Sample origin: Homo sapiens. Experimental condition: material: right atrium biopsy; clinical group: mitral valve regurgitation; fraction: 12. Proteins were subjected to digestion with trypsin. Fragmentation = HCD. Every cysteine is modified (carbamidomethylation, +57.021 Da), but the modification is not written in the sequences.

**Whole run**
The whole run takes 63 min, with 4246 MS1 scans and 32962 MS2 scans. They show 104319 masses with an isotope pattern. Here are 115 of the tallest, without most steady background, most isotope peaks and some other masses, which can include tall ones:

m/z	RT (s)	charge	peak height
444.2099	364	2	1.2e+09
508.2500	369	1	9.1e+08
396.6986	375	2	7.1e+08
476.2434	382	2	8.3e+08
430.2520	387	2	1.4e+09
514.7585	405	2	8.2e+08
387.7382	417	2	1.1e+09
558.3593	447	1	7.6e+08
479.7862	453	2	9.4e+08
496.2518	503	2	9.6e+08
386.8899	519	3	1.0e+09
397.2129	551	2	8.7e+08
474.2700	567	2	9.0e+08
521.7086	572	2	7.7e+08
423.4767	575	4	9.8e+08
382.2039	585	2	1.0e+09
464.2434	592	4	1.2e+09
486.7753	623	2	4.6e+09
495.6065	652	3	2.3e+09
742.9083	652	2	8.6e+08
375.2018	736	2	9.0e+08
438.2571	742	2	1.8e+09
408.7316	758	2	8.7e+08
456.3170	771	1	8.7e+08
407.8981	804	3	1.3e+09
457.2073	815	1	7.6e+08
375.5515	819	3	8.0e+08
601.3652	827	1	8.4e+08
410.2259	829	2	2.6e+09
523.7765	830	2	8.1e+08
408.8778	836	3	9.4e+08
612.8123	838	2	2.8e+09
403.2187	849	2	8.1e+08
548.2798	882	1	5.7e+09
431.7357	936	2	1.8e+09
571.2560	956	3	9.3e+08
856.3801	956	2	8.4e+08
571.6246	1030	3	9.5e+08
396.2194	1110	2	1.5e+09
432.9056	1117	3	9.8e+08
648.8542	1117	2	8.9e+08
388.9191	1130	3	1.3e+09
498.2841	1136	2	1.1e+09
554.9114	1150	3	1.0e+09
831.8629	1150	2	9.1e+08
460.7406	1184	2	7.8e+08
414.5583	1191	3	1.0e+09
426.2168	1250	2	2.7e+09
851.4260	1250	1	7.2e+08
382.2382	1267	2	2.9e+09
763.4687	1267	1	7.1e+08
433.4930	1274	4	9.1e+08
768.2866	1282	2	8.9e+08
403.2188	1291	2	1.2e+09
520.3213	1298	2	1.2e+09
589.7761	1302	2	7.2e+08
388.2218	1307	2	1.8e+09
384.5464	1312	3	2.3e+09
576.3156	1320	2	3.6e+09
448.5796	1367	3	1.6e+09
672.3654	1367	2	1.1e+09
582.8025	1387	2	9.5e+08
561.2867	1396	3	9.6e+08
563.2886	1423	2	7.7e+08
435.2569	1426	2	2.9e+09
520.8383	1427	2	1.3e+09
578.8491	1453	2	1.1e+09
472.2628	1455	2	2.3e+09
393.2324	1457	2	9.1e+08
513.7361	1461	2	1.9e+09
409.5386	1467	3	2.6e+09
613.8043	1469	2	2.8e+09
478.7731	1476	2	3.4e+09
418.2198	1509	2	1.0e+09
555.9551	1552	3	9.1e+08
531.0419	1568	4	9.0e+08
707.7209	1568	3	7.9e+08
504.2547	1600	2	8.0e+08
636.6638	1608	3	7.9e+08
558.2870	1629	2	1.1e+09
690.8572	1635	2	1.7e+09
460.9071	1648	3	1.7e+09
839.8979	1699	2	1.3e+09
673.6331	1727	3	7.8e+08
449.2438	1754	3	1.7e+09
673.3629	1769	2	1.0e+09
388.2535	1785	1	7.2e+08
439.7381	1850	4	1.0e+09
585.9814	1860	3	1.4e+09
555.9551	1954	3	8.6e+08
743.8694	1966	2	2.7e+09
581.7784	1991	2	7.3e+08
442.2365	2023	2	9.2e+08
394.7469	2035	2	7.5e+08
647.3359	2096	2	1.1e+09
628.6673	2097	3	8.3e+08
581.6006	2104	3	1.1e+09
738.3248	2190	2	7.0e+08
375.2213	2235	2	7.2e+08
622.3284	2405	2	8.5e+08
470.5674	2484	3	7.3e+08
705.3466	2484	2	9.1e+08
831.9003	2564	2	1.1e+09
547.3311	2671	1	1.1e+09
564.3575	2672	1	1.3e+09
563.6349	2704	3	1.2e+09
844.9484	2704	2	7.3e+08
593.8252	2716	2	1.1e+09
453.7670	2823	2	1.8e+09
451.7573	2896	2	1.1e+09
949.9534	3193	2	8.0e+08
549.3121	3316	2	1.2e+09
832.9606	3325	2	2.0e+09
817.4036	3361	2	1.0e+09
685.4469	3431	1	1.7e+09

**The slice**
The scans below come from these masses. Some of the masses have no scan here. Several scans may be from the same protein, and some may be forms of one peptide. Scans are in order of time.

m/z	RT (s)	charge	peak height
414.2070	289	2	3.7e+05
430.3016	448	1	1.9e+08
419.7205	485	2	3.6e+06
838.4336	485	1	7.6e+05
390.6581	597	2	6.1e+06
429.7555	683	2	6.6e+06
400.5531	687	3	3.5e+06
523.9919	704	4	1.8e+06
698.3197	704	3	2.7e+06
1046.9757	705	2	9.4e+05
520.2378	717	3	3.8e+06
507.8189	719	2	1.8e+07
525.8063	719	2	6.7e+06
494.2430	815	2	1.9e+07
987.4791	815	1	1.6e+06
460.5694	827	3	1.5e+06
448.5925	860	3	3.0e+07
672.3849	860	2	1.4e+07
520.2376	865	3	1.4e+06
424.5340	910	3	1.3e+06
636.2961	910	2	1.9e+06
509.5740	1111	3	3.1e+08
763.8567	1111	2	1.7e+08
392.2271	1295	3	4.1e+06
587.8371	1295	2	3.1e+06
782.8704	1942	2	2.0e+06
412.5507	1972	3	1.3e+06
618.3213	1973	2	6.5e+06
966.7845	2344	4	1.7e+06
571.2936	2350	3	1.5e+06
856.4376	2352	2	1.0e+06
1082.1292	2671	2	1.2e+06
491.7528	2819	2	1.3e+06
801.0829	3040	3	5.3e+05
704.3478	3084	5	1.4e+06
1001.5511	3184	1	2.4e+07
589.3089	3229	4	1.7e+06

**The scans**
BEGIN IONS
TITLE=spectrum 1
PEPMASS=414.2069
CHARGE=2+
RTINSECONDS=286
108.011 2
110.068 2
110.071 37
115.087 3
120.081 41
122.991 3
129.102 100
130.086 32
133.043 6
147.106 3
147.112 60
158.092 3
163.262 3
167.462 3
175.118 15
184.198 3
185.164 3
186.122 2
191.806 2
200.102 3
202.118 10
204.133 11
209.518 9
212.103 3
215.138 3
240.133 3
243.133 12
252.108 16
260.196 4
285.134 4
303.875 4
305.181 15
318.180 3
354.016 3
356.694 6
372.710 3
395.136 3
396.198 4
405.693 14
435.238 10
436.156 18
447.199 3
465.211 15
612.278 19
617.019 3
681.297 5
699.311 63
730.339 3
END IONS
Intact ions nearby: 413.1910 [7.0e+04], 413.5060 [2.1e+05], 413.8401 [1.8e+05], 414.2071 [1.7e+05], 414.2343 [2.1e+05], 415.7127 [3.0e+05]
Candidates, best first:
#1 KSFCTGK, firm, 99%
Source protein: Alsin (ALS2, Q96Q42)
Marked peaks: 120.081 -> Imm-F; 129.102 -> y(1)-H2O; 130.086 -> y(1)-NH3; 133.043 -> Imm-C(cam); 147.112 -> y(1); 186.122 -> y(2)-H2O; 204.133 -> y(2); 305.181 -> y(3); 395.136 -> internal-SFC; 405.693 -> prec-NH3++; 447.199 -> y(4)-H2O; 465.211 -> y(4); 612.278 -> y(5); 681.297 -> b(6); 699.311 -> y(6)

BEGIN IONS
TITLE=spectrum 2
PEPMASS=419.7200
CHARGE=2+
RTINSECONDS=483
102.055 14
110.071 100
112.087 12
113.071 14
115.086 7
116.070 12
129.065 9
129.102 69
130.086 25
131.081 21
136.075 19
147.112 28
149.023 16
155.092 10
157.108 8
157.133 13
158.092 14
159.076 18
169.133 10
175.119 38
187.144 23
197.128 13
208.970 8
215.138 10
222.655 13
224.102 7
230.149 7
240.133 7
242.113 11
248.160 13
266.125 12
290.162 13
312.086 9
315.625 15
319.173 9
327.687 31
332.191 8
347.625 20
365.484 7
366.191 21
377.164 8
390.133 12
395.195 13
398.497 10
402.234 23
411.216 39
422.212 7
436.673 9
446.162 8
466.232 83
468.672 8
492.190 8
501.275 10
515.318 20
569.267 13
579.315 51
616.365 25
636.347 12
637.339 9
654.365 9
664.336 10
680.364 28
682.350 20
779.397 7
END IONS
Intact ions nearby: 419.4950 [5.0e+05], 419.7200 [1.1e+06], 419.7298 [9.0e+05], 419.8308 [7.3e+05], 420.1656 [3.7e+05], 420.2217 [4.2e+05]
Candidates, best first:
#1 ASTLAM[Oxidation]TK, firm, 99%
Source protein: Golgin subfamily A member 3 (GOLGA3, Q08378)
Marked peaks: 129.102 -> y(1)-H2O; 130.086 -> y(1)-NH3; 131.081 -> a(2); 147.112 -> y(1); 159.076 -> b(2); 230.149 -> y(2)-H2O; 242.113 -> b(3)-H2O; 248.160 -> y(2); 290.162 -> y(5)++; 395.195 -> y(3); 402.234 -> y(4)-CH4SO; 466.232 -> y(4); 515.318 -> y(5)-CH4SO; 579.315 -> y(5); 616.365 -> y(6)-CH4SO; 680.364 -> y(6)

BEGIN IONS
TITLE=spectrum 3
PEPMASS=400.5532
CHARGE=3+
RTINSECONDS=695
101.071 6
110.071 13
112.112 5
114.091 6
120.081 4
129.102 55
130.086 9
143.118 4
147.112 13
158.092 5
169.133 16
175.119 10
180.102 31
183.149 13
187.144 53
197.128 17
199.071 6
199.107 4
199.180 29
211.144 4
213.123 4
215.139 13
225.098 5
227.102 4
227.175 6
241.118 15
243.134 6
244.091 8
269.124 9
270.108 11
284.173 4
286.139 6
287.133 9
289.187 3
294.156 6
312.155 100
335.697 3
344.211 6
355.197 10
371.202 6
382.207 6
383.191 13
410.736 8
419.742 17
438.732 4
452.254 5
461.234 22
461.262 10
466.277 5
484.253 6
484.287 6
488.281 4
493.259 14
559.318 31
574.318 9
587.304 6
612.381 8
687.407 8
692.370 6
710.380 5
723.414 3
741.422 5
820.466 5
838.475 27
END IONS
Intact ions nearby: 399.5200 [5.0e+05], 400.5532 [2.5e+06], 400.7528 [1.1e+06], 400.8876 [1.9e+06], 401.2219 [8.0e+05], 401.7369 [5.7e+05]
Candidates, best first:
#1 TLM[Oxidation]PEKLSHK, firm, 99%
Source protein: Small ribosomal subunit protein uS7m (MRPS7, Q9Y2R9)
Marked peaks: 110.071 -> Imm-H; 129.102 -> y(1)-H2O; 130.086 -> y(1)-NH3; 147.112 -> y(1); 187.144 -> a(2); 197.128 -> b(2)-H2O; 215.139 -> b(2); 284.173 -> y(2); 355.197 -> internal-PEK; 371.202 -> y(3); 410.736 -> y(7)-H2O++; 419.742 -> y(7)++; 461.262 -> y(8)-CH4SO++; 466.277 -> y(4)-H2O; 484.253 -> y(8)-H2O++; 484.287 -> y(4); 493.259 -> y(8)++; 612.381 -> y(5); 692.370 -> internal-PEKLSH; 723.414 -> y(6)-H2O; 741.422 -> y(6); 820.466 -> y(7)-H2O; 838.475 -> y(7)

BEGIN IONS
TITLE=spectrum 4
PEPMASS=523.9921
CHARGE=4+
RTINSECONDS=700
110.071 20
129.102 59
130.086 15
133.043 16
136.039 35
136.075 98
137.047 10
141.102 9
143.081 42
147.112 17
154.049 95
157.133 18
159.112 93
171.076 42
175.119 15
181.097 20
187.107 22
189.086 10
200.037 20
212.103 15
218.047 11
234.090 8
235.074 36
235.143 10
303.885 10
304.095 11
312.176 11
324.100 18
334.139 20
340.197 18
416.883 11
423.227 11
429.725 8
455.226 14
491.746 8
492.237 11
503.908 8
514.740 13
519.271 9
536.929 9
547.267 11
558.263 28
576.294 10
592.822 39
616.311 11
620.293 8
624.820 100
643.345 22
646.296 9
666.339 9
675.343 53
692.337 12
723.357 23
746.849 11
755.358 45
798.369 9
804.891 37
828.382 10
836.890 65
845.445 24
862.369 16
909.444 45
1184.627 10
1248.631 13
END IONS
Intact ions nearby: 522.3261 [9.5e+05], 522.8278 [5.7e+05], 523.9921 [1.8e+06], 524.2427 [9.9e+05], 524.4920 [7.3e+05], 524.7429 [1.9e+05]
Candidates, best first:
#1 SM[Oxidation]SVYCTPNKPSRTSM[Oxidation]SK, firm, 99%
Source protein: Sarcoplasmic/endoplasmic reticulum calcium ATPase 2 (ATP2A2, P16615)
Marked peaks: 129.102 -> y(1)-H2O; 130.086 -> y(1)-NH3; 133.043 -> Imm-C(cam); 136.075 -> Imm-Y; 147.112 -> y(1); 159.112 -> internal-SV-CO; 171.076 -> b(2)-CH4SO; 187.107 -> internal-SV; 189.086 -> internal-TS; 212.103 -> internal-PN; 235.074 -> b(2); 304.095 -> b(3)-H2O; 324.100 -> internal-YC; 334.139 -> internal-M[Oxidation]SV; 340.197 -> internal-PNK; 416.883 -> y(11)+++; 423.227 -> y(8)-CH4SO++; 455.226 -> y(8)++; 503.908 -> y(13)+++; 519.271 -> y(9)++; 558.263 -> y(14)+++; 576.294 -> y(10)++; 592.822 -> y(11)-CH4SO++; 616.311 -> y(11)-NH3++; 620.293 -> y(16)+++; 624.820 -> y(11)++; 643.345 -> y(12)-CH4SO++; 666.339 -> y(12)-H2O++; 675.343 -> y(12)++; 723.357 -> y(13)-CH4SO++; 746.849 -> y(13)-NH3++; 755.358 -> y(13)++; 804.891 -> y(14)-CH4SO++; 828.382 -> y(14)-NH3++; 836.890 -> y(14)++; 845.445 -> y(8)-CH4SO; 909.444 -> y(8); 1184.627 -> y(11)-CH4SO; 1248.631 -> y(11)

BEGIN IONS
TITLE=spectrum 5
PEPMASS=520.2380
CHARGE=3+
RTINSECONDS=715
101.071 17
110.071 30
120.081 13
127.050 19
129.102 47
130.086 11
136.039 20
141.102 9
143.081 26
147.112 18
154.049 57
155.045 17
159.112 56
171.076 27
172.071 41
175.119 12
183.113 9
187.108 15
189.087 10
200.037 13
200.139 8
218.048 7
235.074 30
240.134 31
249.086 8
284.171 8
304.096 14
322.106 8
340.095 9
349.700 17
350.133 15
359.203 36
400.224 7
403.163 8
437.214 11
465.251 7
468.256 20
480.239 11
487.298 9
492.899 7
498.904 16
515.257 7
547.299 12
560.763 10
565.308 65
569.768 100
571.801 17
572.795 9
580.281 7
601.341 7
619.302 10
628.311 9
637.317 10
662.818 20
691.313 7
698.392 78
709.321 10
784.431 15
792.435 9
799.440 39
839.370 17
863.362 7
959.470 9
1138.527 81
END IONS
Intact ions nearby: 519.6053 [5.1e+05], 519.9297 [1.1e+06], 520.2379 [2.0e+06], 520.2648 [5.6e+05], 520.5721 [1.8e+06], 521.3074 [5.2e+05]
Candidates, best first: none found

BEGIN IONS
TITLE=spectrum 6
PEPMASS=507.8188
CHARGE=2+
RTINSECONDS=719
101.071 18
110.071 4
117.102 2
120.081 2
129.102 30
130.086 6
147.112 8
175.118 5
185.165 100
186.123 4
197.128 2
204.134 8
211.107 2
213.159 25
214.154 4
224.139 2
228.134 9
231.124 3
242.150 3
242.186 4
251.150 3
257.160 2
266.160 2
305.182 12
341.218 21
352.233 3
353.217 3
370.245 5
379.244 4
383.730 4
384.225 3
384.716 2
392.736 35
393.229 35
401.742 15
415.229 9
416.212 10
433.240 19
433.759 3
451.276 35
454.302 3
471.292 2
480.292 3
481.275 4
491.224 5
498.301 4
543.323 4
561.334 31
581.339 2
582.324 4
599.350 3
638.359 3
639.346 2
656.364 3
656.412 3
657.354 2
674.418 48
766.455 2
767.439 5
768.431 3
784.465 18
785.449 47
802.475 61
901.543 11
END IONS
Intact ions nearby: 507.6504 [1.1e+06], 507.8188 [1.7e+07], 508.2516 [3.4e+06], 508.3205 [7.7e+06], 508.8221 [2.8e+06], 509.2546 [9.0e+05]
Candidates, best first:
#1 LVQLKQTGK, firm, 99%
Source protein: Pyruvate dehydrogenase protein X component, mitochondrial (PDHX, O00330)
Marked peaks: 101.071 -> Imm-Q; 129.102 -> y(1)-H2O; 130.086 -> y(1)-NH3; 147.112 -> y(1); 185.165 -> a(2); 186.123 -> y(2)-H2O; 204.134 -> y(2); 213.159 -> b(2); 214.154 -> internal-QL-CO; 228.134 -> internal-VQ; 242.150 -> internal-QL; 242.186 -> internal-LK; 257.160 -> internal-KQ; 305.182 -> y(3); 341.218 -> b(3); 370.245 -> internal-QLK; 392.736 -> y(7)-H2O++; 393.229 -> y(7)-NH3++; 401.742 -> y(7)++; 415.229 -> y(4)-H2O; 416.212 -> y(4)-NH3; 433.240 -> y(4); 451.276 -> y(8)++; 454.302 -> b(4); 471.292 -> internal-LKQT; 498.301 -> internal-QLKQ; 543.323 -> y(5)-H2O; 561.334 -> y(5); 656.412 -> y(6)-H2O; 674.418 -> y(6); 784.465 -> y(7)-H2O; 785.449 -> y(7)-NH3; 802.475 -> y(7); 901.543 -> y(8)

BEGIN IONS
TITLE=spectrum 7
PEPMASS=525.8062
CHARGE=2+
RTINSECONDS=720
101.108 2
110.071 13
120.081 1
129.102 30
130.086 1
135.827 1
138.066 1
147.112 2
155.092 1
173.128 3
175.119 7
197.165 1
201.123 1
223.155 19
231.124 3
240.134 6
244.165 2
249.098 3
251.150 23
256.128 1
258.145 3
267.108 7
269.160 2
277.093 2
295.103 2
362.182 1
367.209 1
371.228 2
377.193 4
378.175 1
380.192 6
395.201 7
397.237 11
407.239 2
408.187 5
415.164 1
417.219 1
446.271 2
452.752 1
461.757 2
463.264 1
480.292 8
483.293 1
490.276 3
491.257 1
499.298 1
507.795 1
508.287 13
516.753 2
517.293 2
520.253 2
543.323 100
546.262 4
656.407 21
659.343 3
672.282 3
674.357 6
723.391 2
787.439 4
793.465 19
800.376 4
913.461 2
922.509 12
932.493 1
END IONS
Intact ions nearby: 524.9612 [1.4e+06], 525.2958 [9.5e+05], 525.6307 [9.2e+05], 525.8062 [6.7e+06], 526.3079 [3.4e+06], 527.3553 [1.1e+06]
Candidates, best first:
#1 KEHIPGTLR, firm, 99%
Source protein: Pyruvate dehydrogenase protein X component, mitochondrial (PDHX, O00330)
Marked peaks: 101.108 -> a(1); 110.071 -> Imm-H; 175.119 -> y(1); 223.155 -> internal-HI-CO; 240.134 -> b(2)-H2O; 249.098 -> internal-EH-H2O; 251.150 -> internal-HI; 256.128 -> internal-PGT; 258.145 -> b(2); 267.108 -> internal-EH; 362.182 -> internal-EHI-H2O; 367.209 -> a(3); 377.193 -> b(3)-H2O; 378.175 -> b(3)-NH3; 380.192 -> internal-EHI; 395.201 -> b(3); 397.237 -> y(7)++; 446.271 -> y(4); 452.752 -> y(8)-H2O++; 461.757 -> y(8)++; 480.292 -> a(4); 490.276 -> b(4)-H2O; 491.257 -> b(4)-NH3; 508.287 -> b(4); 517.293 -> prec-NH3++; 543.323 -> y(5); 656.407 -> y(6); 793.465 -> y(7); 922.509 -> y(8)

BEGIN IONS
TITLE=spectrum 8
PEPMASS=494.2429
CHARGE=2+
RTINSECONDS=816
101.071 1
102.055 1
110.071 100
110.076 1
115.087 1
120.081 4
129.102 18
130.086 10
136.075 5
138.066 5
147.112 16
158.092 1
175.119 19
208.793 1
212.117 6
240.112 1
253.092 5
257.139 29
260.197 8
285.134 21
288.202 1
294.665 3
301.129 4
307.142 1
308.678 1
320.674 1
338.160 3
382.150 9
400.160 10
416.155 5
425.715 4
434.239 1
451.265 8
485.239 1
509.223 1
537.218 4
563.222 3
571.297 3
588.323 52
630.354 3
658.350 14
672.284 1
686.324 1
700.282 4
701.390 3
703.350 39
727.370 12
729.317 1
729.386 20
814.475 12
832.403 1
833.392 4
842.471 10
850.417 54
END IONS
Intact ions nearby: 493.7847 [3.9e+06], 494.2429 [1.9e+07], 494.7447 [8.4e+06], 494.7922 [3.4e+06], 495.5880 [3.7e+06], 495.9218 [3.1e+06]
Candidates, best first:
#1 HFDHYIR, firm, 99%
Source protein: Kynurenine--oxoglutarate transaminase 1 (KYAT1, Q16773)
Marked peaks: 110.071 -> Imm-H; 120.081 -> Imm-F; 136.075 -> Imm-Y; 158.092 -> y(1)-NH3; 175.119 -> y(1); 253.092 -> internal-DH; 257.139 -> a(2); 285.134 -> b(2); 288.202 -> y(2); 294.665 -> y(4)++; 301.129 -> internal-HY; 382.150 -> b(3)-H2O; 400.160 -> b(3); 416.155 -> internal-DHY; 425.715 -> y(6)++; 434.239 -> y(3)-NH3; 451.265 -> y(3); 485.239 -> prec-H2O++; 509.223 -> a(4); 537.218 -> b(4); 563.222 -> internal-FDHY; 571.297 -> y(4)-NH3; 588.323 -> y(4); 672.284 -> a(5); 686.324 -> y(5)-NH3; 700.282 -> b(5); 703.350 -> y(5); 832.403 -> y(6)-H2O; 833.392 -> y(6)-NH3; 850.417 -> y(6)

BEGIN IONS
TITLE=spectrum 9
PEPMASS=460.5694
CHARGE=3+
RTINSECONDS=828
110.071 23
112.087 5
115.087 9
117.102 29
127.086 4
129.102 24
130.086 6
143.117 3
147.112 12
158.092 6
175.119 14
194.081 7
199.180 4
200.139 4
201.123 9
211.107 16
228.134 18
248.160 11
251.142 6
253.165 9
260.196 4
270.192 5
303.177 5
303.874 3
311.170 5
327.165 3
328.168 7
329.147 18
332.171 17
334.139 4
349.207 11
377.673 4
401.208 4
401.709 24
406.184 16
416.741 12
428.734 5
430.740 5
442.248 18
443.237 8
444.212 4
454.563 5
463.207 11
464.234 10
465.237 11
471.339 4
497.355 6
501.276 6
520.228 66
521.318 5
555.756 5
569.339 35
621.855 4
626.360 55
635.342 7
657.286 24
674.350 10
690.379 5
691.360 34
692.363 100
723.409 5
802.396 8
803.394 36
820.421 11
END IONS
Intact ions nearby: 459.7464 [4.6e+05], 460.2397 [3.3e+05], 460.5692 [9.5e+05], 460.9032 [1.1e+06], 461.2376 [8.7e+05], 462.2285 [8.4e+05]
Candidates, best first:
#1 LRLADGPHGCAGR, firm, 99%
Source protein: Soluble scavenger receptor cysteine-rich domain-containing protein SSC5D (SSC5D, A1L4H1)
Marked peaks: 110.071 -> Imm-H; 112.087 -> Imm-R-NH3; 127.086 -> b(2)-NH3++; 158.092 -> y(1)-NH3; 175.119 -> y(1); 253.165 -> b(2)-NH3; 270.192 -> b(2); 303.177 -> y(3); 329.147 -> y(6)++; 377.673 -> y(7)++; 406.184 -> y(8)++; 430.740 -> b(8)++; 454.563 -> prec-H2O+++; 463.207 -> y(4); 520.228 -> y(5); 555.756 -> y(11)++; 569.339 -> b(5); 626.360 -> b(6); 657.286 -> y(6); 723.409 -> b(7)

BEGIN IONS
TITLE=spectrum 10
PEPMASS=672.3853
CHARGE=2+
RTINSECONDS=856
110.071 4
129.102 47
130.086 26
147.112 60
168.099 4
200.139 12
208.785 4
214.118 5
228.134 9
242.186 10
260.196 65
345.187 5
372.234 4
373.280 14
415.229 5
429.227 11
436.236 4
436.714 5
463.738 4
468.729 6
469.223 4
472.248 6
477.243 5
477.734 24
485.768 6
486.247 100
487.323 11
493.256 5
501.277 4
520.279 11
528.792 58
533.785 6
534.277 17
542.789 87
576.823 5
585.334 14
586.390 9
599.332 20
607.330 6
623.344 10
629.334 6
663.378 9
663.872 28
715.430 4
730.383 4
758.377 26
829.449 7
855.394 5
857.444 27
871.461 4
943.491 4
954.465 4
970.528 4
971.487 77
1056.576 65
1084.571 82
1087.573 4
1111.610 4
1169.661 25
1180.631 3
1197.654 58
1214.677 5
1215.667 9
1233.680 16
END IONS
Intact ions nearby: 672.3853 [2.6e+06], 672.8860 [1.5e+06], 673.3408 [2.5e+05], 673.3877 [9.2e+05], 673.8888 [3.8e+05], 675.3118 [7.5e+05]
Candidates, best first:
#1 SKREQEVNILK, firm, 99%
Source protein: Myosin-9 (MYH9, P35579)
Marked peaks: 129.102 -> y(1)-H2O; 130.086 -> y(1)-NH3; 147.112 -> y(1); 200.139 -> internal-NI-CO; 214.118 -> internal-VN; 228.134 -> internal-NI; 242.186 -> y(2)-H2O; 260.196 -> y(2); 372.234 -> b(3); 373.280 -> y(3); 429.227 -> b(7)++; 477.243 -> b(8)-H2O++; 477.734 -> b(8)-NH3++; 486.247 -> b(8)++; 487.323 -> y(4); 501.277 -> b(4); 533.785 -> b(9)-H2O++; 534.277 -> b(9)-NH3++; 542.789 -> b(9)++; 586.390 -> y(5); 599.332 -> b(10)++; 629.334 -> b(5); 663.378 -> prec-H2O++; 663.872 -> prec-NH3++; 715.430 -> y(6); 730.383 -> a(6); 758.377 -> b(6); 829.449 -> a(7); 857.444 -> b(7); 943.491 -> a(8); 954.465 -> b(8)-NH3; 971.487 -> b(8); 1056.576 -> a(9); 1084.571 -> b(9); 1111.610 -> y(9)-NH3; 1169.661 -> a(10); 1180.631 -> b(10)-NH3; 1197.654 -> b(10)

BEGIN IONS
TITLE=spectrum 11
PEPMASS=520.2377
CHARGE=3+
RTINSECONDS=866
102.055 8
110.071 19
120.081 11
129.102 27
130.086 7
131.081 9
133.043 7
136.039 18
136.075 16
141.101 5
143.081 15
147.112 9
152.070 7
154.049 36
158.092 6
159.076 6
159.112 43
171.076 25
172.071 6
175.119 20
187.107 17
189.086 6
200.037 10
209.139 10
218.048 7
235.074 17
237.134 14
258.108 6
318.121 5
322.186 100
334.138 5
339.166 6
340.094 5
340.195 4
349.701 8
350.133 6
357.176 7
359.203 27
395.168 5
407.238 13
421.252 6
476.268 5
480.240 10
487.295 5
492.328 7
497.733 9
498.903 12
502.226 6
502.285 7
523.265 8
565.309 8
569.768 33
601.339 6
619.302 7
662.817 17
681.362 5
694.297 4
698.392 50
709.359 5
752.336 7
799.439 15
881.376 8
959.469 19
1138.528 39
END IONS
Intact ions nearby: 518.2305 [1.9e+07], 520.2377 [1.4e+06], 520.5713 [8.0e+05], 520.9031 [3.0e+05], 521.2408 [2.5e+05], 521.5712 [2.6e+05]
Candidates, best first: none found

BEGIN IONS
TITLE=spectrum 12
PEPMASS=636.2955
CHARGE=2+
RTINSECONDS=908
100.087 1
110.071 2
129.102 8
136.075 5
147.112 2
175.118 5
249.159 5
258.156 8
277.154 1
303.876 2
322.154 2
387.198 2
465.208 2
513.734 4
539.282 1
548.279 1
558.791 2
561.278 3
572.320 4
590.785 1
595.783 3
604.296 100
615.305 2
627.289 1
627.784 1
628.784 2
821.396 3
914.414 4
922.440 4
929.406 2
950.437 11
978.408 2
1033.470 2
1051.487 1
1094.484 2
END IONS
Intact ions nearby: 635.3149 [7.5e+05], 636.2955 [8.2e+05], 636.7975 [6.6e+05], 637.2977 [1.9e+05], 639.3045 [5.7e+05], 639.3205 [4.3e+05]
Candidates, best first:
#1 YLCRVEEM[Oxidation]R, firm, 99%
Source protein: NADH dehydrogenase [ubiquinone] iron-sulfur protein 2, mitochondrial (NDUFS2, O75306)
Marked peaks: 136.075 -> Imm-Y; 175.118 -> y(1); 249.159 -> a(2); 258.156 -> y(2)-CH4SO; 277.154 -> b(2); 322.154 -> y(2); 387.198 -> y(3)-CH4SO; 604.296 -> prec-CH4SO++; 615.305 -> y(5)-CH4SO; 627.289 -> prec-H2O++; 627.784 -> prec-NH3++; 821.396 -> b(6); 922.440 -> a(7); 950.437 -> b(7); 978.408 -> y(7)-NH3; 1033.470 -> b(8)-CH4SO

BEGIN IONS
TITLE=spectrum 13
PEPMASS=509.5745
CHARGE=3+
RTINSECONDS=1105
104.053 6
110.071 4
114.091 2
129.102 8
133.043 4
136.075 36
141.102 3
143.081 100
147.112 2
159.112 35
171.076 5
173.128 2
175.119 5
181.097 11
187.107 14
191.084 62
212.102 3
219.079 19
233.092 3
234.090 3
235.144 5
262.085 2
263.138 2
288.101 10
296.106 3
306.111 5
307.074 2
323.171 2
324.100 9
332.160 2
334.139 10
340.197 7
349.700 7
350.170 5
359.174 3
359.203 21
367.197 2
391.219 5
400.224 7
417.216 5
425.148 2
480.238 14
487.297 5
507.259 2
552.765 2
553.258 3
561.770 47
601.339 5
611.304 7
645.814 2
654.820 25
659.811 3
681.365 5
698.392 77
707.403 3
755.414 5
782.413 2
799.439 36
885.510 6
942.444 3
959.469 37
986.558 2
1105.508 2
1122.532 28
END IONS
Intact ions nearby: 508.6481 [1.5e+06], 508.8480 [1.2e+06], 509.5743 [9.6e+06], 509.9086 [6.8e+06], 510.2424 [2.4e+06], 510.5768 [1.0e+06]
Candidates, best first:
#1 SMSVYCTPNKPSR, firm, 99%
Source protein: Sarcoplasmic/endoplasmic reticulum calcium ATPase 2 (ATP2A2, P16615)
Marked peaks: 104.053 -> Imm-M; 133.043 -> Imm-C(cam); 136.075 -> Imm-Y; 159.112 -> internal-SV-CO; 175.119 -> y(1); 187.107 -> internal-SV; 191.084 -> a(2); 212.102 -> internal-PN; 219.079 -> b(2); 234.090 -> internal-CT-CO; 235.144 -> y(4)-H2O++; 262.085 -> internal-CT; 263.138 -> internal-VY; 288.101 -> b(3)-H2O; 296.106 -> internal-YC-CO; 306.111 -> b(3); 324.100 -> internal-YC; 332.160 -> internal-SVY-H2O; 340.197 -> internal-PNK; 349.700 -> y(6)++; 350.170 -> internal-SVY; 359.203 -> y(3); 391.219 -> y(7)-H2O++; 400.224 -> y(7)++; 425.148 -> internal-YCT; 480.238 -> y(8)++; 487.297 -> y(4); 552.765 -> y(9)-H2O++; 553.258 -> y(9)-NH3++; 561.770 -> y(9)++; 601.339 -> y(5); 611.304 -> y(10)++; 645.814 -> y(11)-H2O++; 654.820 -> y(11)++; 681.365 -> y(6)-NH3; 698.392 -> y(6); 782.413 -> y(7)-NH3; 799.439 -> y(7); 942.444 -> y(8)-NH3; 959.469 -> y(8); 1105.508 -> y(9)-NH3; 1122.532 -> y(9)

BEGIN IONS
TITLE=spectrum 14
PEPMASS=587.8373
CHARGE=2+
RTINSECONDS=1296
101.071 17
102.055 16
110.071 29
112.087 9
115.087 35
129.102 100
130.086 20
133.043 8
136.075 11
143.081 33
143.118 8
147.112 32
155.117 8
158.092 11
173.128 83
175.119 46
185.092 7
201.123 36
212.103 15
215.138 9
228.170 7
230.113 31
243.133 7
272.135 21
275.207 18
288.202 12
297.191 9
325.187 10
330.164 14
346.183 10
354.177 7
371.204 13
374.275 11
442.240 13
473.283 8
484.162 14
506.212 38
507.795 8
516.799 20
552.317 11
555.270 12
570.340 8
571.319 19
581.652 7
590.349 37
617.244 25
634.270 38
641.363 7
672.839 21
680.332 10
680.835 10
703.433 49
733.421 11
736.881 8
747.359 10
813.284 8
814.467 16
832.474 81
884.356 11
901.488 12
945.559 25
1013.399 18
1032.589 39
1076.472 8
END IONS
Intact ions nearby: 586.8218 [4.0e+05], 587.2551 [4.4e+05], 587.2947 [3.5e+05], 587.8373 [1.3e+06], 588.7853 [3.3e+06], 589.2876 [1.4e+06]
Candidates, best first:
#1 AASLELSEVKK, firm, 99%
Source protein: Golgin subfamily A member 3 (GOLGA3, Q08378)
Marked peaks: 102.055 -> Imm-E; 115.087 -> a(2); 129.102 -> y(1)-H2O; 130.086 -> y(1)-NH3; 143.081 -> b(2); 147.112 -> y(1); 212.103 -> b(3)-H2O; 230.113 -> b(3); 275.207 -> y(2); 325.187 -> b(4)-H2O; 330.164 -> internal-SLE; 374.275 -> y(3); 473.283 -> y(8)++; 507.795 -> y(9)-H2O++; 516.799 -> y(9)++; 552.317 -> y(10)++; 590.349 -> y(5); 703.433 -> y(6); 814.467 -> y(7)-H2O; 832.474 -> y(7); 945.559 -> y(8); 1032.589 -> y(9)

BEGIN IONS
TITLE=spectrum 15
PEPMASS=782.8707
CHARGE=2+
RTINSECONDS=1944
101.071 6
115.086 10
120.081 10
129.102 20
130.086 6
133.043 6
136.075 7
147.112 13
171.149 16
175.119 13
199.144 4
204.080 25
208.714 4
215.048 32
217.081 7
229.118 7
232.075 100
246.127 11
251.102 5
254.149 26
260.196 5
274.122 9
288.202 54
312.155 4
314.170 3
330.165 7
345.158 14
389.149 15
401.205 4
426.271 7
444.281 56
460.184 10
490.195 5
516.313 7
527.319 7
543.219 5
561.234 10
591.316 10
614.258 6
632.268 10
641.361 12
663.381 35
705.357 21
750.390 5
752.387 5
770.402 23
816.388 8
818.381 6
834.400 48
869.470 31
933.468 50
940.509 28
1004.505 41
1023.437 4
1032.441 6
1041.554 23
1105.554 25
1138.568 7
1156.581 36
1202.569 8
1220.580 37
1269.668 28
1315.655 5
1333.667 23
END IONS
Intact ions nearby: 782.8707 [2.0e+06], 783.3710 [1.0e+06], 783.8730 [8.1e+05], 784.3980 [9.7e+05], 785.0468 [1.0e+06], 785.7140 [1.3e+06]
Candidates, best first:
#1 ACLDTAVENM[Oxidation]PSLK, firm, 99%
Source protein: Fatty acid synthase (FASN, P49327)
Marked peaks: 129.102 -> y(1)-H2O; 130.086 -> y(1)-NH3; 133.043 -> Imm-C(cam); 147.112 -> y(1); 204.080 -> a(2); 217.081 -> internal-DT; 229.118 -> internal-LD; 232.075 -> b(2); 246.127 -> internal-CL-CO; 260.196 -> y(2); 274.122 -> internal-CL; 312.155 -> internal-LDT-H2O; 330.165 -> internal-LDT; 345.158 -> b(3); 389.149 -> internal-CLD; 401.205 -> internal-LDTA; 426.271 -> y(4)-H2O; 444.281 -> y(4); 460.184 -> b(4); 490.195 -> internal-CLDT; 527.319 -> y(5)-CH4SO; 543.219 -> b(5)-H2O; 561.234 -> b(5); 591.316 -> y(5); 614.258 -> b(6)-H2O; 632.268 -> b(6); 641.361 -> y(6)-CH4SO; 705.357 -> y(6); 770.402 -> y(7)-CH4SO; 816.388 -> y(7)-H2O; 834.400 -> y(7); 869.470 -> y(8)-CH4SO; 933.468 -> y(8); 940.509 -> y(9)-CH4SO; 1004.505 -> y(9); 1041.554 -> y(10)-CH4SO; 1105.554 -> y(10); 1156.581 -> y(11)-CH4SO; 1202.569 -> y(11)-H2O; 1220.580 -> y(11); 1269.668 -> y(12)-CH4SO; 1315.655 -> y(12)-H2O; 1333.667 -> y(12)

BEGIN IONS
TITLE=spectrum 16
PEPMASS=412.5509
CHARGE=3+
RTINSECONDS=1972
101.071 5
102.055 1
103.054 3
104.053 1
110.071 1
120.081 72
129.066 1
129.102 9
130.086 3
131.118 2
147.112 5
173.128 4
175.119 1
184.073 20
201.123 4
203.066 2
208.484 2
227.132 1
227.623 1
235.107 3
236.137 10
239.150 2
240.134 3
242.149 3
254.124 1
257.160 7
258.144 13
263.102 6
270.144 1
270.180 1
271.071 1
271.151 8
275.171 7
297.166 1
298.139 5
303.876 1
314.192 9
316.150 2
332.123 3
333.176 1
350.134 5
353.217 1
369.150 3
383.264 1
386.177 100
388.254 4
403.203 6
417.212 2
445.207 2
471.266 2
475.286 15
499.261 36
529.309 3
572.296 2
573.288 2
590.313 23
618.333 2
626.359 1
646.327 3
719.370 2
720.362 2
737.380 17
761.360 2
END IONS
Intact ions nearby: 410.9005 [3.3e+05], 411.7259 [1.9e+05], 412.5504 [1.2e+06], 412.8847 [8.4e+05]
Candidates, best first:
#1 RNDIFDSLQK, firm, 99%
Source protein: Exopolyphosphatase PRUNE1 (PRUNE1, Q86TP1)
Marked peaks: 101.071 -> Imm-Q; 120.081 -> Imm-F; 129.102 -> y(1)-H2O; 130.086 -> y(1)-NH3; 147.112 -> y(1); 173.128 -> internal-SL-CO; 201.123 -> internal-SL; 203.066 -> internal-DS; 235.107 -> internal-FD-CO; 242.149 -> internal-LQ; 254.124 -> b(2)-NH3; 257.160 -> y(2)-H2O; 258.144 -> y(2)-NH3; 263.102 -> internal-FD; 271.151 -> b(2); 275.171 -> y(2); 298.139 -> internal-DSL-H2O; 316.150 -> internal-DSL; 332.123 -> internal-FDS-H2O; 350.134 -> internal-FDS; 369.150 -> b(3)-NH3; 386.177 -> b(3); 388.254 -> y(3); 471.266 -> a(4); 475.286 -> y(4); 499.261 -> b(4); 573.288 -> y(5)-NH3; 590.313 -> y(5); 618.333 -> a(5); 646.327 -> b(5); 719.370 -> y(6)-H2O; 737.380 -> y(6); 761.360 -> b(6)

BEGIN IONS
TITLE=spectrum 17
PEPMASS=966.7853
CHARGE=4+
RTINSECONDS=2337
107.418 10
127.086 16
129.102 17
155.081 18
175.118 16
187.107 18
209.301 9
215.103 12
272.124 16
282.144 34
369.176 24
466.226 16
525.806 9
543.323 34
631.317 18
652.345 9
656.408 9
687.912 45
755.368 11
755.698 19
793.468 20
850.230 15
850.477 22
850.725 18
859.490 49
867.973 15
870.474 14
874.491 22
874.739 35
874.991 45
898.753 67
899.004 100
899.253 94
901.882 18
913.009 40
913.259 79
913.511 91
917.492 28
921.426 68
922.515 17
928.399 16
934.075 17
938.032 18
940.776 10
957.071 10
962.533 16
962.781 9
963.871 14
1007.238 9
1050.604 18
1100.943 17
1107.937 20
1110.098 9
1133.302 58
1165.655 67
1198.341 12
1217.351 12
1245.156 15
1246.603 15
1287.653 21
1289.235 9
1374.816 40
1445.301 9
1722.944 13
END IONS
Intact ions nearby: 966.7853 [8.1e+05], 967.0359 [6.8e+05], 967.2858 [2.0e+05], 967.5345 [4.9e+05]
Candidates, best first:
#1 DVGPPPPVSKPSEPRPSPEPQISIPVKKEHIPGTLR selected as M+1, good, 90%
Source protein: Pyruvate dehydrogenase protein X component, mitochondrial (PDHX, O00330)
Marked peaks: 175.118 -> y(1); 187.107 -> a(2); 215.103 -> b(2); 272.124 -> b(3); 282.144 -> internal-PSP; 369.176 -> b(4); 466.226 -> b(5); 525.806 -> y(9)++; 543.323 -> y(5); 656.408 -> y(6); 687.912 -> y(12)++; 793.468 -> y(7); 859.490 -> y(23)+++; 898.753 -> y(33)++++; 899.004 -> y(33)++++ isotope; 899.253 -> y(33)++++ 2nd isotope; 913.009 -> y(34)++++; 913.259 -> y(34)++++ isotope; 913.511 -> y(34)++++ 2nd isotope; 922.515 -> y(8); 957.071 -> y(17)++; 963.871 -> y(26)+++; 1050.604 -> y(9); 1100.943 -> y(30)+++; 1133.302 -> y(31)+++; 1165.655 -> y(32)+++; 1245.156 -> b(24)++; 1287.653 -> b(13); 1374.816 -> y(12); 1445.301 -> y(26)++

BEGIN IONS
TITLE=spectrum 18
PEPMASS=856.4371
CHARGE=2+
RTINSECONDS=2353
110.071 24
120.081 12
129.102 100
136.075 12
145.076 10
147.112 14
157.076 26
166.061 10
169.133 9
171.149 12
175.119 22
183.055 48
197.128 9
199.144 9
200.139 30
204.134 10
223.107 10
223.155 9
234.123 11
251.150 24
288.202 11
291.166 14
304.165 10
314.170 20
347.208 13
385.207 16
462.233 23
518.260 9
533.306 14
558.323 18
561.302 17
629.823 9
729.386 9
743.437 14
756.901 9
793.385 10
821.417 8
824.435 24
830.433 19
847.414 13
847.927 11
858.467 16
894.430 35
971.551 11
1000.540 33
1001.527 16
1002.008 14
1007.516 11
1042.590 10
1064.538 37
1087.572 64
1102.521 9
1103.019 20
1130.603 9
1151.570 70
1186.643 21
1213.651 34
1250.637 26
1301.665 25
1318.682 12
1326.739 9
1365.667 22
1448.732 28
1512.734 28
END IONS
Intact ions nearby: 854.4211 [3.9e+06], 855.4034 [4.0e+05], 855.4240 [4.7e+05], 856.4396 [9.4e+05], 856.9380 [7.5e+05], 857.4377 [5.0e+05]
Candidates, best first:
#1 AKFDVSGLTTEQM[Oxidation]LR, firm, 99%
Source protein: Exopolyphosphatase PRUNE1 (PRUNE1, Q86TP1)
Marked peaks: 120.081 -> Imm-F; 175.119 -> y(1); 200.139 -> b(2); 288.202 -> y(2); 347.208 -> b(3); 462.233 -> b(4); 533.306 -> a(5); 561.302 -> b(5); 729.386 -> y(6)-CH4SO; 793.385 -> y(6); 824.435 -> prec-CH4SO++; 830.433 -> y(7)-CH4SO; 847.927 -> prec-NH3++; 894.430 -> y(7); 1000.540 -> y(9)-CH4SO; 1007.516 -> y(8); 1064.538 -> y(9); 1087.572 -> y(10)-CH4SO; 1151.570 -> y(10); 1186.643 -> y(11)-CH4SO; 1250.637 -> y(11); 1301.665 -> y(12)-CH4SO; 1365.667 -> y(12); 1448.732 -> y(13)-CH4SO; 1512.734 -> y(13)

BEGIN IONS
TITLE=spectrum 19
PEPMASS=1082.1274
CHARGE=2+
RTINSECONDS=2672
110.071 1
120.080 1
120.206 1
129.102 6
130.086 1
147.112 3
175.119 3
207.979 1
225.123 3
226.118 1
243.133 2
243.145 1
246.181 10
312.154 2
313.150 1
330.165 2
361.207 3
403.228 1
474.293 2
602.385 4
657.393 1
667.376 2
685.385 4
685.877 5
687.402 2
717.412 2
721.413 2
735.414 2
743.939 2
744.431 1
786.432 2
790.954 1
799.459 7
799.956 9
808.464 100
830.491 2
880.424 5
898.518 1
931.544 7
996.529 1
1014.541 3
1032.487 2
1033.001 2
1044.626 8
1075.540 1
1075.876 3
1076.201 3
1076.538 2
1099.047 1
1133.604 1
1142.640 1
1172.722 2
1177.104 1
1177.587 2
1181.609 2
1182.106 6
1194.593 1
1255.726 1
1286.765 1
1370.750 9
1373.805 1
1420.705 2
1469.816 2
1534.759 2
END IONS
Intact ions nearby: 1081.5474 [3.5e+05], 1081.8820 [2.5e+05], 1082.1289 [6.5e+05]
Candidates, best first: no peptide assigned

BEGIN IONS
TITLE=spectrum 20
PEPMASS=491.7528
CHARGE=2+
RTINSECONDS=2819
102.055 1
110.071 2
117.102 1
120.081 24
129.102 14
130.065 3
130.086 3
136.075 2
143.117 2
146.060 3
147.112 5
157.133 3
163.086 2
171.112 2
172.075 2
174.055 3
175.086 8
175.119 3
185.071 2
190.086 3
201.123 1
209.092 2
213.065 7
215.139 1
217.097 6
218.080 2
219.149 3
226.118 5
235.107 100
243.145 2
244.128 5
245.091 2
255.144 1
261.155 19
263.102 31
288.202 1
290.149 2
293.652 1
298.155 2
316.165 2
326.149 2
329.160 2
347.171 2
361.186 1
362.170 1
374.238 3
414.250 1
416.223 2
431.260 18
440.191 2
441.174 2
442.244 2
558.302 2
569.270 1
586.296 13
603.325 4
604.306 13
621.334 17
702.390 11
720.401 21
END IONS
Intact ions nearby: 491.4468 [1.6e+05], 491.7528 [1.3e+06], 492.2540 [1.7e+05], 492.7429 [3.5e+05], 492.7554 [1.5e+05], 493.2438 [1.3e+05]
Candidates, best first:
#1 DFVW[Trp->Kynurenin]GLNK, good, 90%
Source protein: Protein kinase C delta type (PRKCD, Q05655)
Marked peaks: 120.081 -> Imm-F; 129.102 -> y(1)-H2O; 130.086 -> y(1)-NH3; 143.117 -> internal-GL-CO; 147.112 -> y(1); 171.112 -> internal-GL; 235.107 -> a(2); 243.145 -> y(2)-H2O; 244.128 -> y(2)-NH3; 245.091 -> b(2)-H2O; 261.155 -> y(2); 263.102 -> b(2); 290.149 -> internal-VW[Trp->Kynurenin]; 347.171 -> internal-VW[Trp->Kynurenin]G; 361.186 -> internal-W[Trp->Kynurenin]GL; 362.170 -> b(3); 374.238 -> y(3); 431.260 -> y(4); 604.306 -> y(5)-NH3; 621.334 -> y(5); 720.401 -> y(6)

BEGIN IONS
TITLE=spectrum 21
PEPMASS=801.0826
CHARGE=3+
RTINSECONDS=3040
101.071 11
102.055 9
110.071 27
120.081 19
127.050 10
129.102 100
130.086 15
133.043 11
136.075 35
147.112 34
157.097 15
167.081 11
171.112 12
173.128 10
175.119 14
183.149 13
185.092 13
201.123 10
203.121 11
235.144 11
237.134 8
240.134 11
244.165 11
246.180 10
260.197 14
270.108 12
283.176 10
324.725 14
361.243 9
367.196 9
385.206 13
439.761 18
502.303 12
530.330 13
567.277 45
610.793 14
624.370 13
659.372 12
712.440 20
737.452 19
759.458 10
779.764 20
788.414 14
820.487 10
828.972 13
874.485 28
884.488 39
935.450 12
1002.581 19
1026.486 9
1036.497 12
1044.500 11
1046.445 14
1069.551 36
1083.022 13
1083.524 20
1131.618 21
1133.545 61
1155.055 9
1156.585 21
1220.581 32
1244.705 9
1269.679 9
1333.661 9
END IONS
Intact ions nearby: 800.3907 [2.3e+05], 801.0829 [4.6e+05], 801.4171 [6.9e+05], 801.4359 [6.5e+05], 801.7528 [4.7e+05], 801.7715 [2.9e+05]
Candidates, best first:
#1 GDPIKILM[Oxidation]PSLSPTM[Oxidation]EEGNIVK, firm, 99%
Source protein: Pyruvate dehydrogenase protein X component, mitochondrial (PDHX, O00330)
Marked peaks: 102.055 -> Imm-E; 129.102 -> y(1)-H2O; 130.086 -> y(1)-NH3; 147.112 -> y(1); 246.180 -> y(2); 270.108 -> b(3); 385.206 -> internal-PSLS; 502.303 -> internal-KILM[Oxidation]; 530.330 -> y(5); 567.277 -> y(10)++; 610.793 -> y(11)++; 624.370 -> b(6); 659.372 -> y(6); 712.440 -> internal-PIKILM[Oxidation]; 737.452 -> b(7); 788.414 -> y(7); 820.487 -> b(8)-CH4SO; 884.488 -> b(8); 935.450 -> y(8); 1036.497 -> y(9); 1069.551 -> y(10)-CH4SO; 1133.545 -> y(10); 1156.585 -> y(11)-CH4SO; 1220.581 -> y(11); 1333.661 -> y(12)

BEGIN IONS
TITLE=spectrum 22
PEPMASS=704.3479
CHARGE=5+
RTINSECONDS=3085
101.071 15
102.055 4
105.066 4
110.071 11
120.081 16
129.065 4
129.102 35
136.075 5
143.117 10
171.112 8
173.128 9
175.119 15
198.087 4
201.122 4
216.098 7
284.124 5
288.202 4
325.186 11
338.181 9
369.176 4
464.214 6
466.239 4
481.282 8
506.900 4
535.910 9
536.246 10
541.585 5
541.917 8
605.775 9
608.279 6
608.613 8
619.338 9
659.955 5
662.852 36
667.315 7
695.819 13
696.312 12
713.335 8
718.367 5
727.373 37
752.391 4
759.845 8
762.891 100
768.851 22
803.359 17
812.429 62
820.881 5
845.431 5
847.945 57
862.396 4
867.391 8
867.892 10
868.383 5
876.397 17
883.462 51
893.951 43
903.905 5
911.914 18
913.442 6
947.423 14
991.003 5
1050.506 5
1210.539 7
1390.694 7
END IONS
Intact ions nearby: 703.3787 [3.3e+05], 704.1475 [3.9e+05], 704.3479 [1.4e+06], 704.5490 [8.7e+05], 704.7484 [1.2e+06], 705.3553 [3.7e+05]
Candidates, best first:
#1 TVHQNSVFHCPTQSQAAVAESFEREQLLFR selected as M+1, firm, 99%
Source protein: Kynurenine--oxoglutarate transaminase 1 (KYAT1, Q16773)
Marked peaks: 101.071 -> Imm-Q; 102.055 -> Imm-E; 110.071 -> Imm-H; 120.081 -> Imm-F; 143.117 -> internal-AV-CO; 171.112 -> internal-AV; 173.128 -> a(2); 175.119 -> y(1); 198.087 -> internal-QS-H2O; 201.122 -> b(2); 216.098 -> internal-QS; 338.181 -> b(3); 466.239 -> b(4); 481.282 -> y(7)++; 541.917 -> b(14)+++; 605.775 -> b(10)++; 608.279 -> b(16)+++; 608.613 -> b(16)+++ isotope; 619.338 -> y(9)++; 662.852 -> y(10)++; 667.315 -> b(6); 695.819 -> b(12)-H2O++; 696.312 -> b(12)-NH3++; 718.367 -> y(11)-H2O++; 727.373 -> y(11)++; 759.845 -> b(13)-H2O++; 762.891 -> y(12)++; 768.851 -> b(13)++; 803.359 -> b(14)-H2O++; 812.429 -> y(13)++; 847.945 -> y(14)++; 867.391 -> b(15)-H2O++; 867.892 -> b(15)-NH3++; 876.397 -> b(15)++; 883.462 -> y(15)++; 911.914 -> b(16)++; 913.442 -> b(8); 991.003 -> y(17)++; 1050.506 -> b(9); 1210.539 -> b(10)

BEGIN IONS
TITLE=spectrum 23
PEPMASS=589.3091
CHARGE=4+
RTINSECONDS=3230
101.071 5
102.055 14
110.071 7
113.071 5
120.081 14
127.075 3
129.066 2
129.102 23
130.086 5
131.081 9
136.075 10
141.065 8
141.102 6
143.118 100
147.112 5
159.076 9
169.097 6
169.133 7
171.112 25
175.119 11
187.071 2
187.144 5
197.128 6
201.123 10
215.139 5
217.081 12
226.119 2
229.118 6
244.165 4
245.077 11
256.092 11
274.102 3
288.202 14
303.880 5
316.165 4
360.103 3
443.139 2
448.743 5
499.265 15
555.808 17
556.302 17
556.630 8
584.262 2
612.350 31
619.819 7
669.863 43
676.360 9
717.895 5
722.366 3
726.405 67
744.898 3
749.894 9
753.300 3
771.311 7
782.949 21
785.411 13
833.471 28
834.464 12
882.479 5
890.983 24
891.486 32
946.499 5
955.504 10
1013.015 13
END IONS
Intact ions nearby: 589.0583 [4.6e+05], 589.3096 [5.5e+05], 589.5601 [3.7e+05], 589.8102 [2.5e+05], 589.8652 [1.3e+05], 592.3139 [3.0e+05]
Candidates, best first:
#1 GLGTDEDTIIDIITHRSNVQR selected as M+1, firm, 99%
Source protein: Annexin A6 (ANXA6, P08133)
Marked peaks: 101.071 -> Imm-Q; 102.055 -> Imm-E; 110.071 -> Imm-H; 131.081 -> internal-GT-CO; 141.065 -> internal-GT-H2O; 143.118 -> a(2); 159.076 -> internal-GT; 171.112 -> b(2); 175.119 -> y(1); 187.144 -> internal-TI-CO; 197.128 -> internal-TI-H2O; 201.123 -> internal-ID-CO; 215.139 -> internal-TI; 217.081 -> internal-TD; 229.118 -> internal-ID; 245.077 -> internal-DE; 256.092 -> internal-GTD-H2O; 274.102 -> internal-GTD; 360.103 -> internal-DED; 448.743 -> y(7)++; 499.265 -> y(8)++; 555.808 -> y(9)++; 612.350 -> y(10)++; 669.863 -> y(11)++; 717.895 -> y(12)-NH3++; 726.405 -> y(12)++; 771.311 -> b(8)-H2O; 782.949 -> y(13)++; 833.471 -> y(14)++; 882.479 -> y(15)-NH3++; 890.983 -> y(15)++; 891.486 -> y(15)++ isotope; 946.499 -> y(16)-H2O++; 955.504 -> y(16)++; 1013.015 -> y(17)++

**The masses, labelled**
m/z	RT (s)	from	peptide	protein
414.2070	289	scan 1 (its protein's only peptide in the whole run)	KSFCTGK	ALS2 (rests on one peptide)
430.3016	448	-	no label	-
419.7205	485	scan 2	ASTLAM[Oxidation]TK	GOLGA3
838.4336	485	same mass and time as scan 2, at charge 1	ASTLAM[Oxidation]TK	GOLGA3
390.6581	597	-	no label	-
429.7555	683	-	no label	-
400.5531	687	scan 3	TLM[Oxidation]PEKLSHK	MRPS7
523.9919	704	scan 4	SM[Oxidation]SVYCTPNKPSRTSM[Oxidation]SK	ATP2A2
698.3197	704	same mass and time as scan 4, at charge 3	SM[Oxidation]SVYCTPNKPSRTSM[Oxidation]SK	ATP2A2
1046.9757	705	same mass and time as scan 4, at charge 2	SM[Oxidation]SVYCTPNKPSRTSM[Oxidation]SK	ATP2A2
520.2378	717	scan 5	no label	-
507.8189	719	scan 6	LVQLKQTGK	PDHX
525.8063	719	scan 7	KEHIPGTLR	PDHX
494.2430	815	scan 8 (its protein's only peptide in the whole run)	HFDHYIR	KYAT1 (rests on one peptide)
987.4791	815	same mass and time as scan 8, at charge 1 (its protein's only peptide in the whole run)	HFDHYIR	KYAT1 (rests on one peptide)
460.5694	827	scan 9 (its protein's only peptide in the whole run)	LRLADGPHGCAGR	SSC5D (rests on one peptide)
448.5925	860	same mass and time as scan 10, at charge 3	SKREQEVNILK	MYH9
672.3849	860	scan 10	SKREQEVNILK	MYH9
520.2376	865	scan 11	no label	-
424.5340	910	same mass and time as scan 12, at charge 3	YLCRVEEM[Oxidation]R	NDUFS2
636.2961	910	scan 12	YLCRVEEM[Oxidation]R	NDUFS2
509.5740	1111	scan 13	SMSVYCTPNKPSR	ATP2A2
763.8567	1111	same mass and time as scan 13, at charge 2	SMSVYCTPNKPSR	ATP2A2
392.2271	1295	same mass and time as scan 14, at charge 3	AASLELSEVKK	GOLGA3
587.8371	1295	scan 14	AASLELSEVKK	GOLGA3
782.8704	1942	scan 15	ACLDTAVENM[Oxidation]PSLK	FASN
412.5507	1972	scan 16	RNDIFDSLQK	PRUNE1
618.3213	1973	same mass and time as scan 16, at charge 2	RNDIFDSLQK	PRUNE1
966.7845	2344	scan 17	DVGPPPPVSKPSEPRPSPEPQISIPVKKEHIPGTLR selected as M+1	PDHX
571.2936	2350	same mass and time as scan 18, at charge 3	AKFDVSGLTTEQM[Oxidation]LR	PRUNE1
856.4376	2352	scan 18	AKFDVSGLTTEQM[Oxidation]LR	PRUNE1
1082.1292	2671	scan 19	no label	-
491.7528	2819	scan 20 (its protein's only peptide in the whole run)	DFVW[Trp->Kynurenin]GLNK	PRKCD (rests on one peptide)
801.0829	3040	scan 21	GDPIKILM[Oxidation]PSLSPTM[Oxidation]EEGNIVK	PDHX
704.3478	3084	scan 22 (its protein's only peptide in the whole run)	TVHQNSVFHCPTQSQAAVAESFEREQLLFR selected as M+1	KYAT1 (rests on one peptide)
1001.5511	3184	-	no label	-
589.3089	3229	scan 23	GLGTDEDTIIDIITHRSNVQR selected as M+1	ANXA6

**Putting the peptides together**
- Scans 2 and 14: 2 peptides of Golgin subfamily A member 3 (GOLGA3, Q08378). These scans cover residues 201-208 and 1211-1221 of its 1498 residues.
- Scans 4 and 13: 2 peptides of Sarcoplasmic/endoplasmic reticulum calcium ATPase 2 (ATP2A2, P16615). These scans cover residues 493-510 of its 1042 residues.
- Scans 6, 7, 17 and 21: 4 peptides of Pyruvate dehydrogenase protein X component, mitochondrial (PDHX, O00330). These scans cover residues 54-75, 146-181 and 219-227 of its 501 residues.
- Scans 8 and 22: 2 peptides of Kynurenine--oxoglutarate transaminase 1 (KYAT1, Q16773). These scans cover residues 271-300 and 392-398 of its 422 residues.
- Scans 16 and 18: 2 peptides of Exopolyphosphatase PRUNE1 (PRUNE1, Q86TP1). These scans cover residues 211-235 of its 453 residues.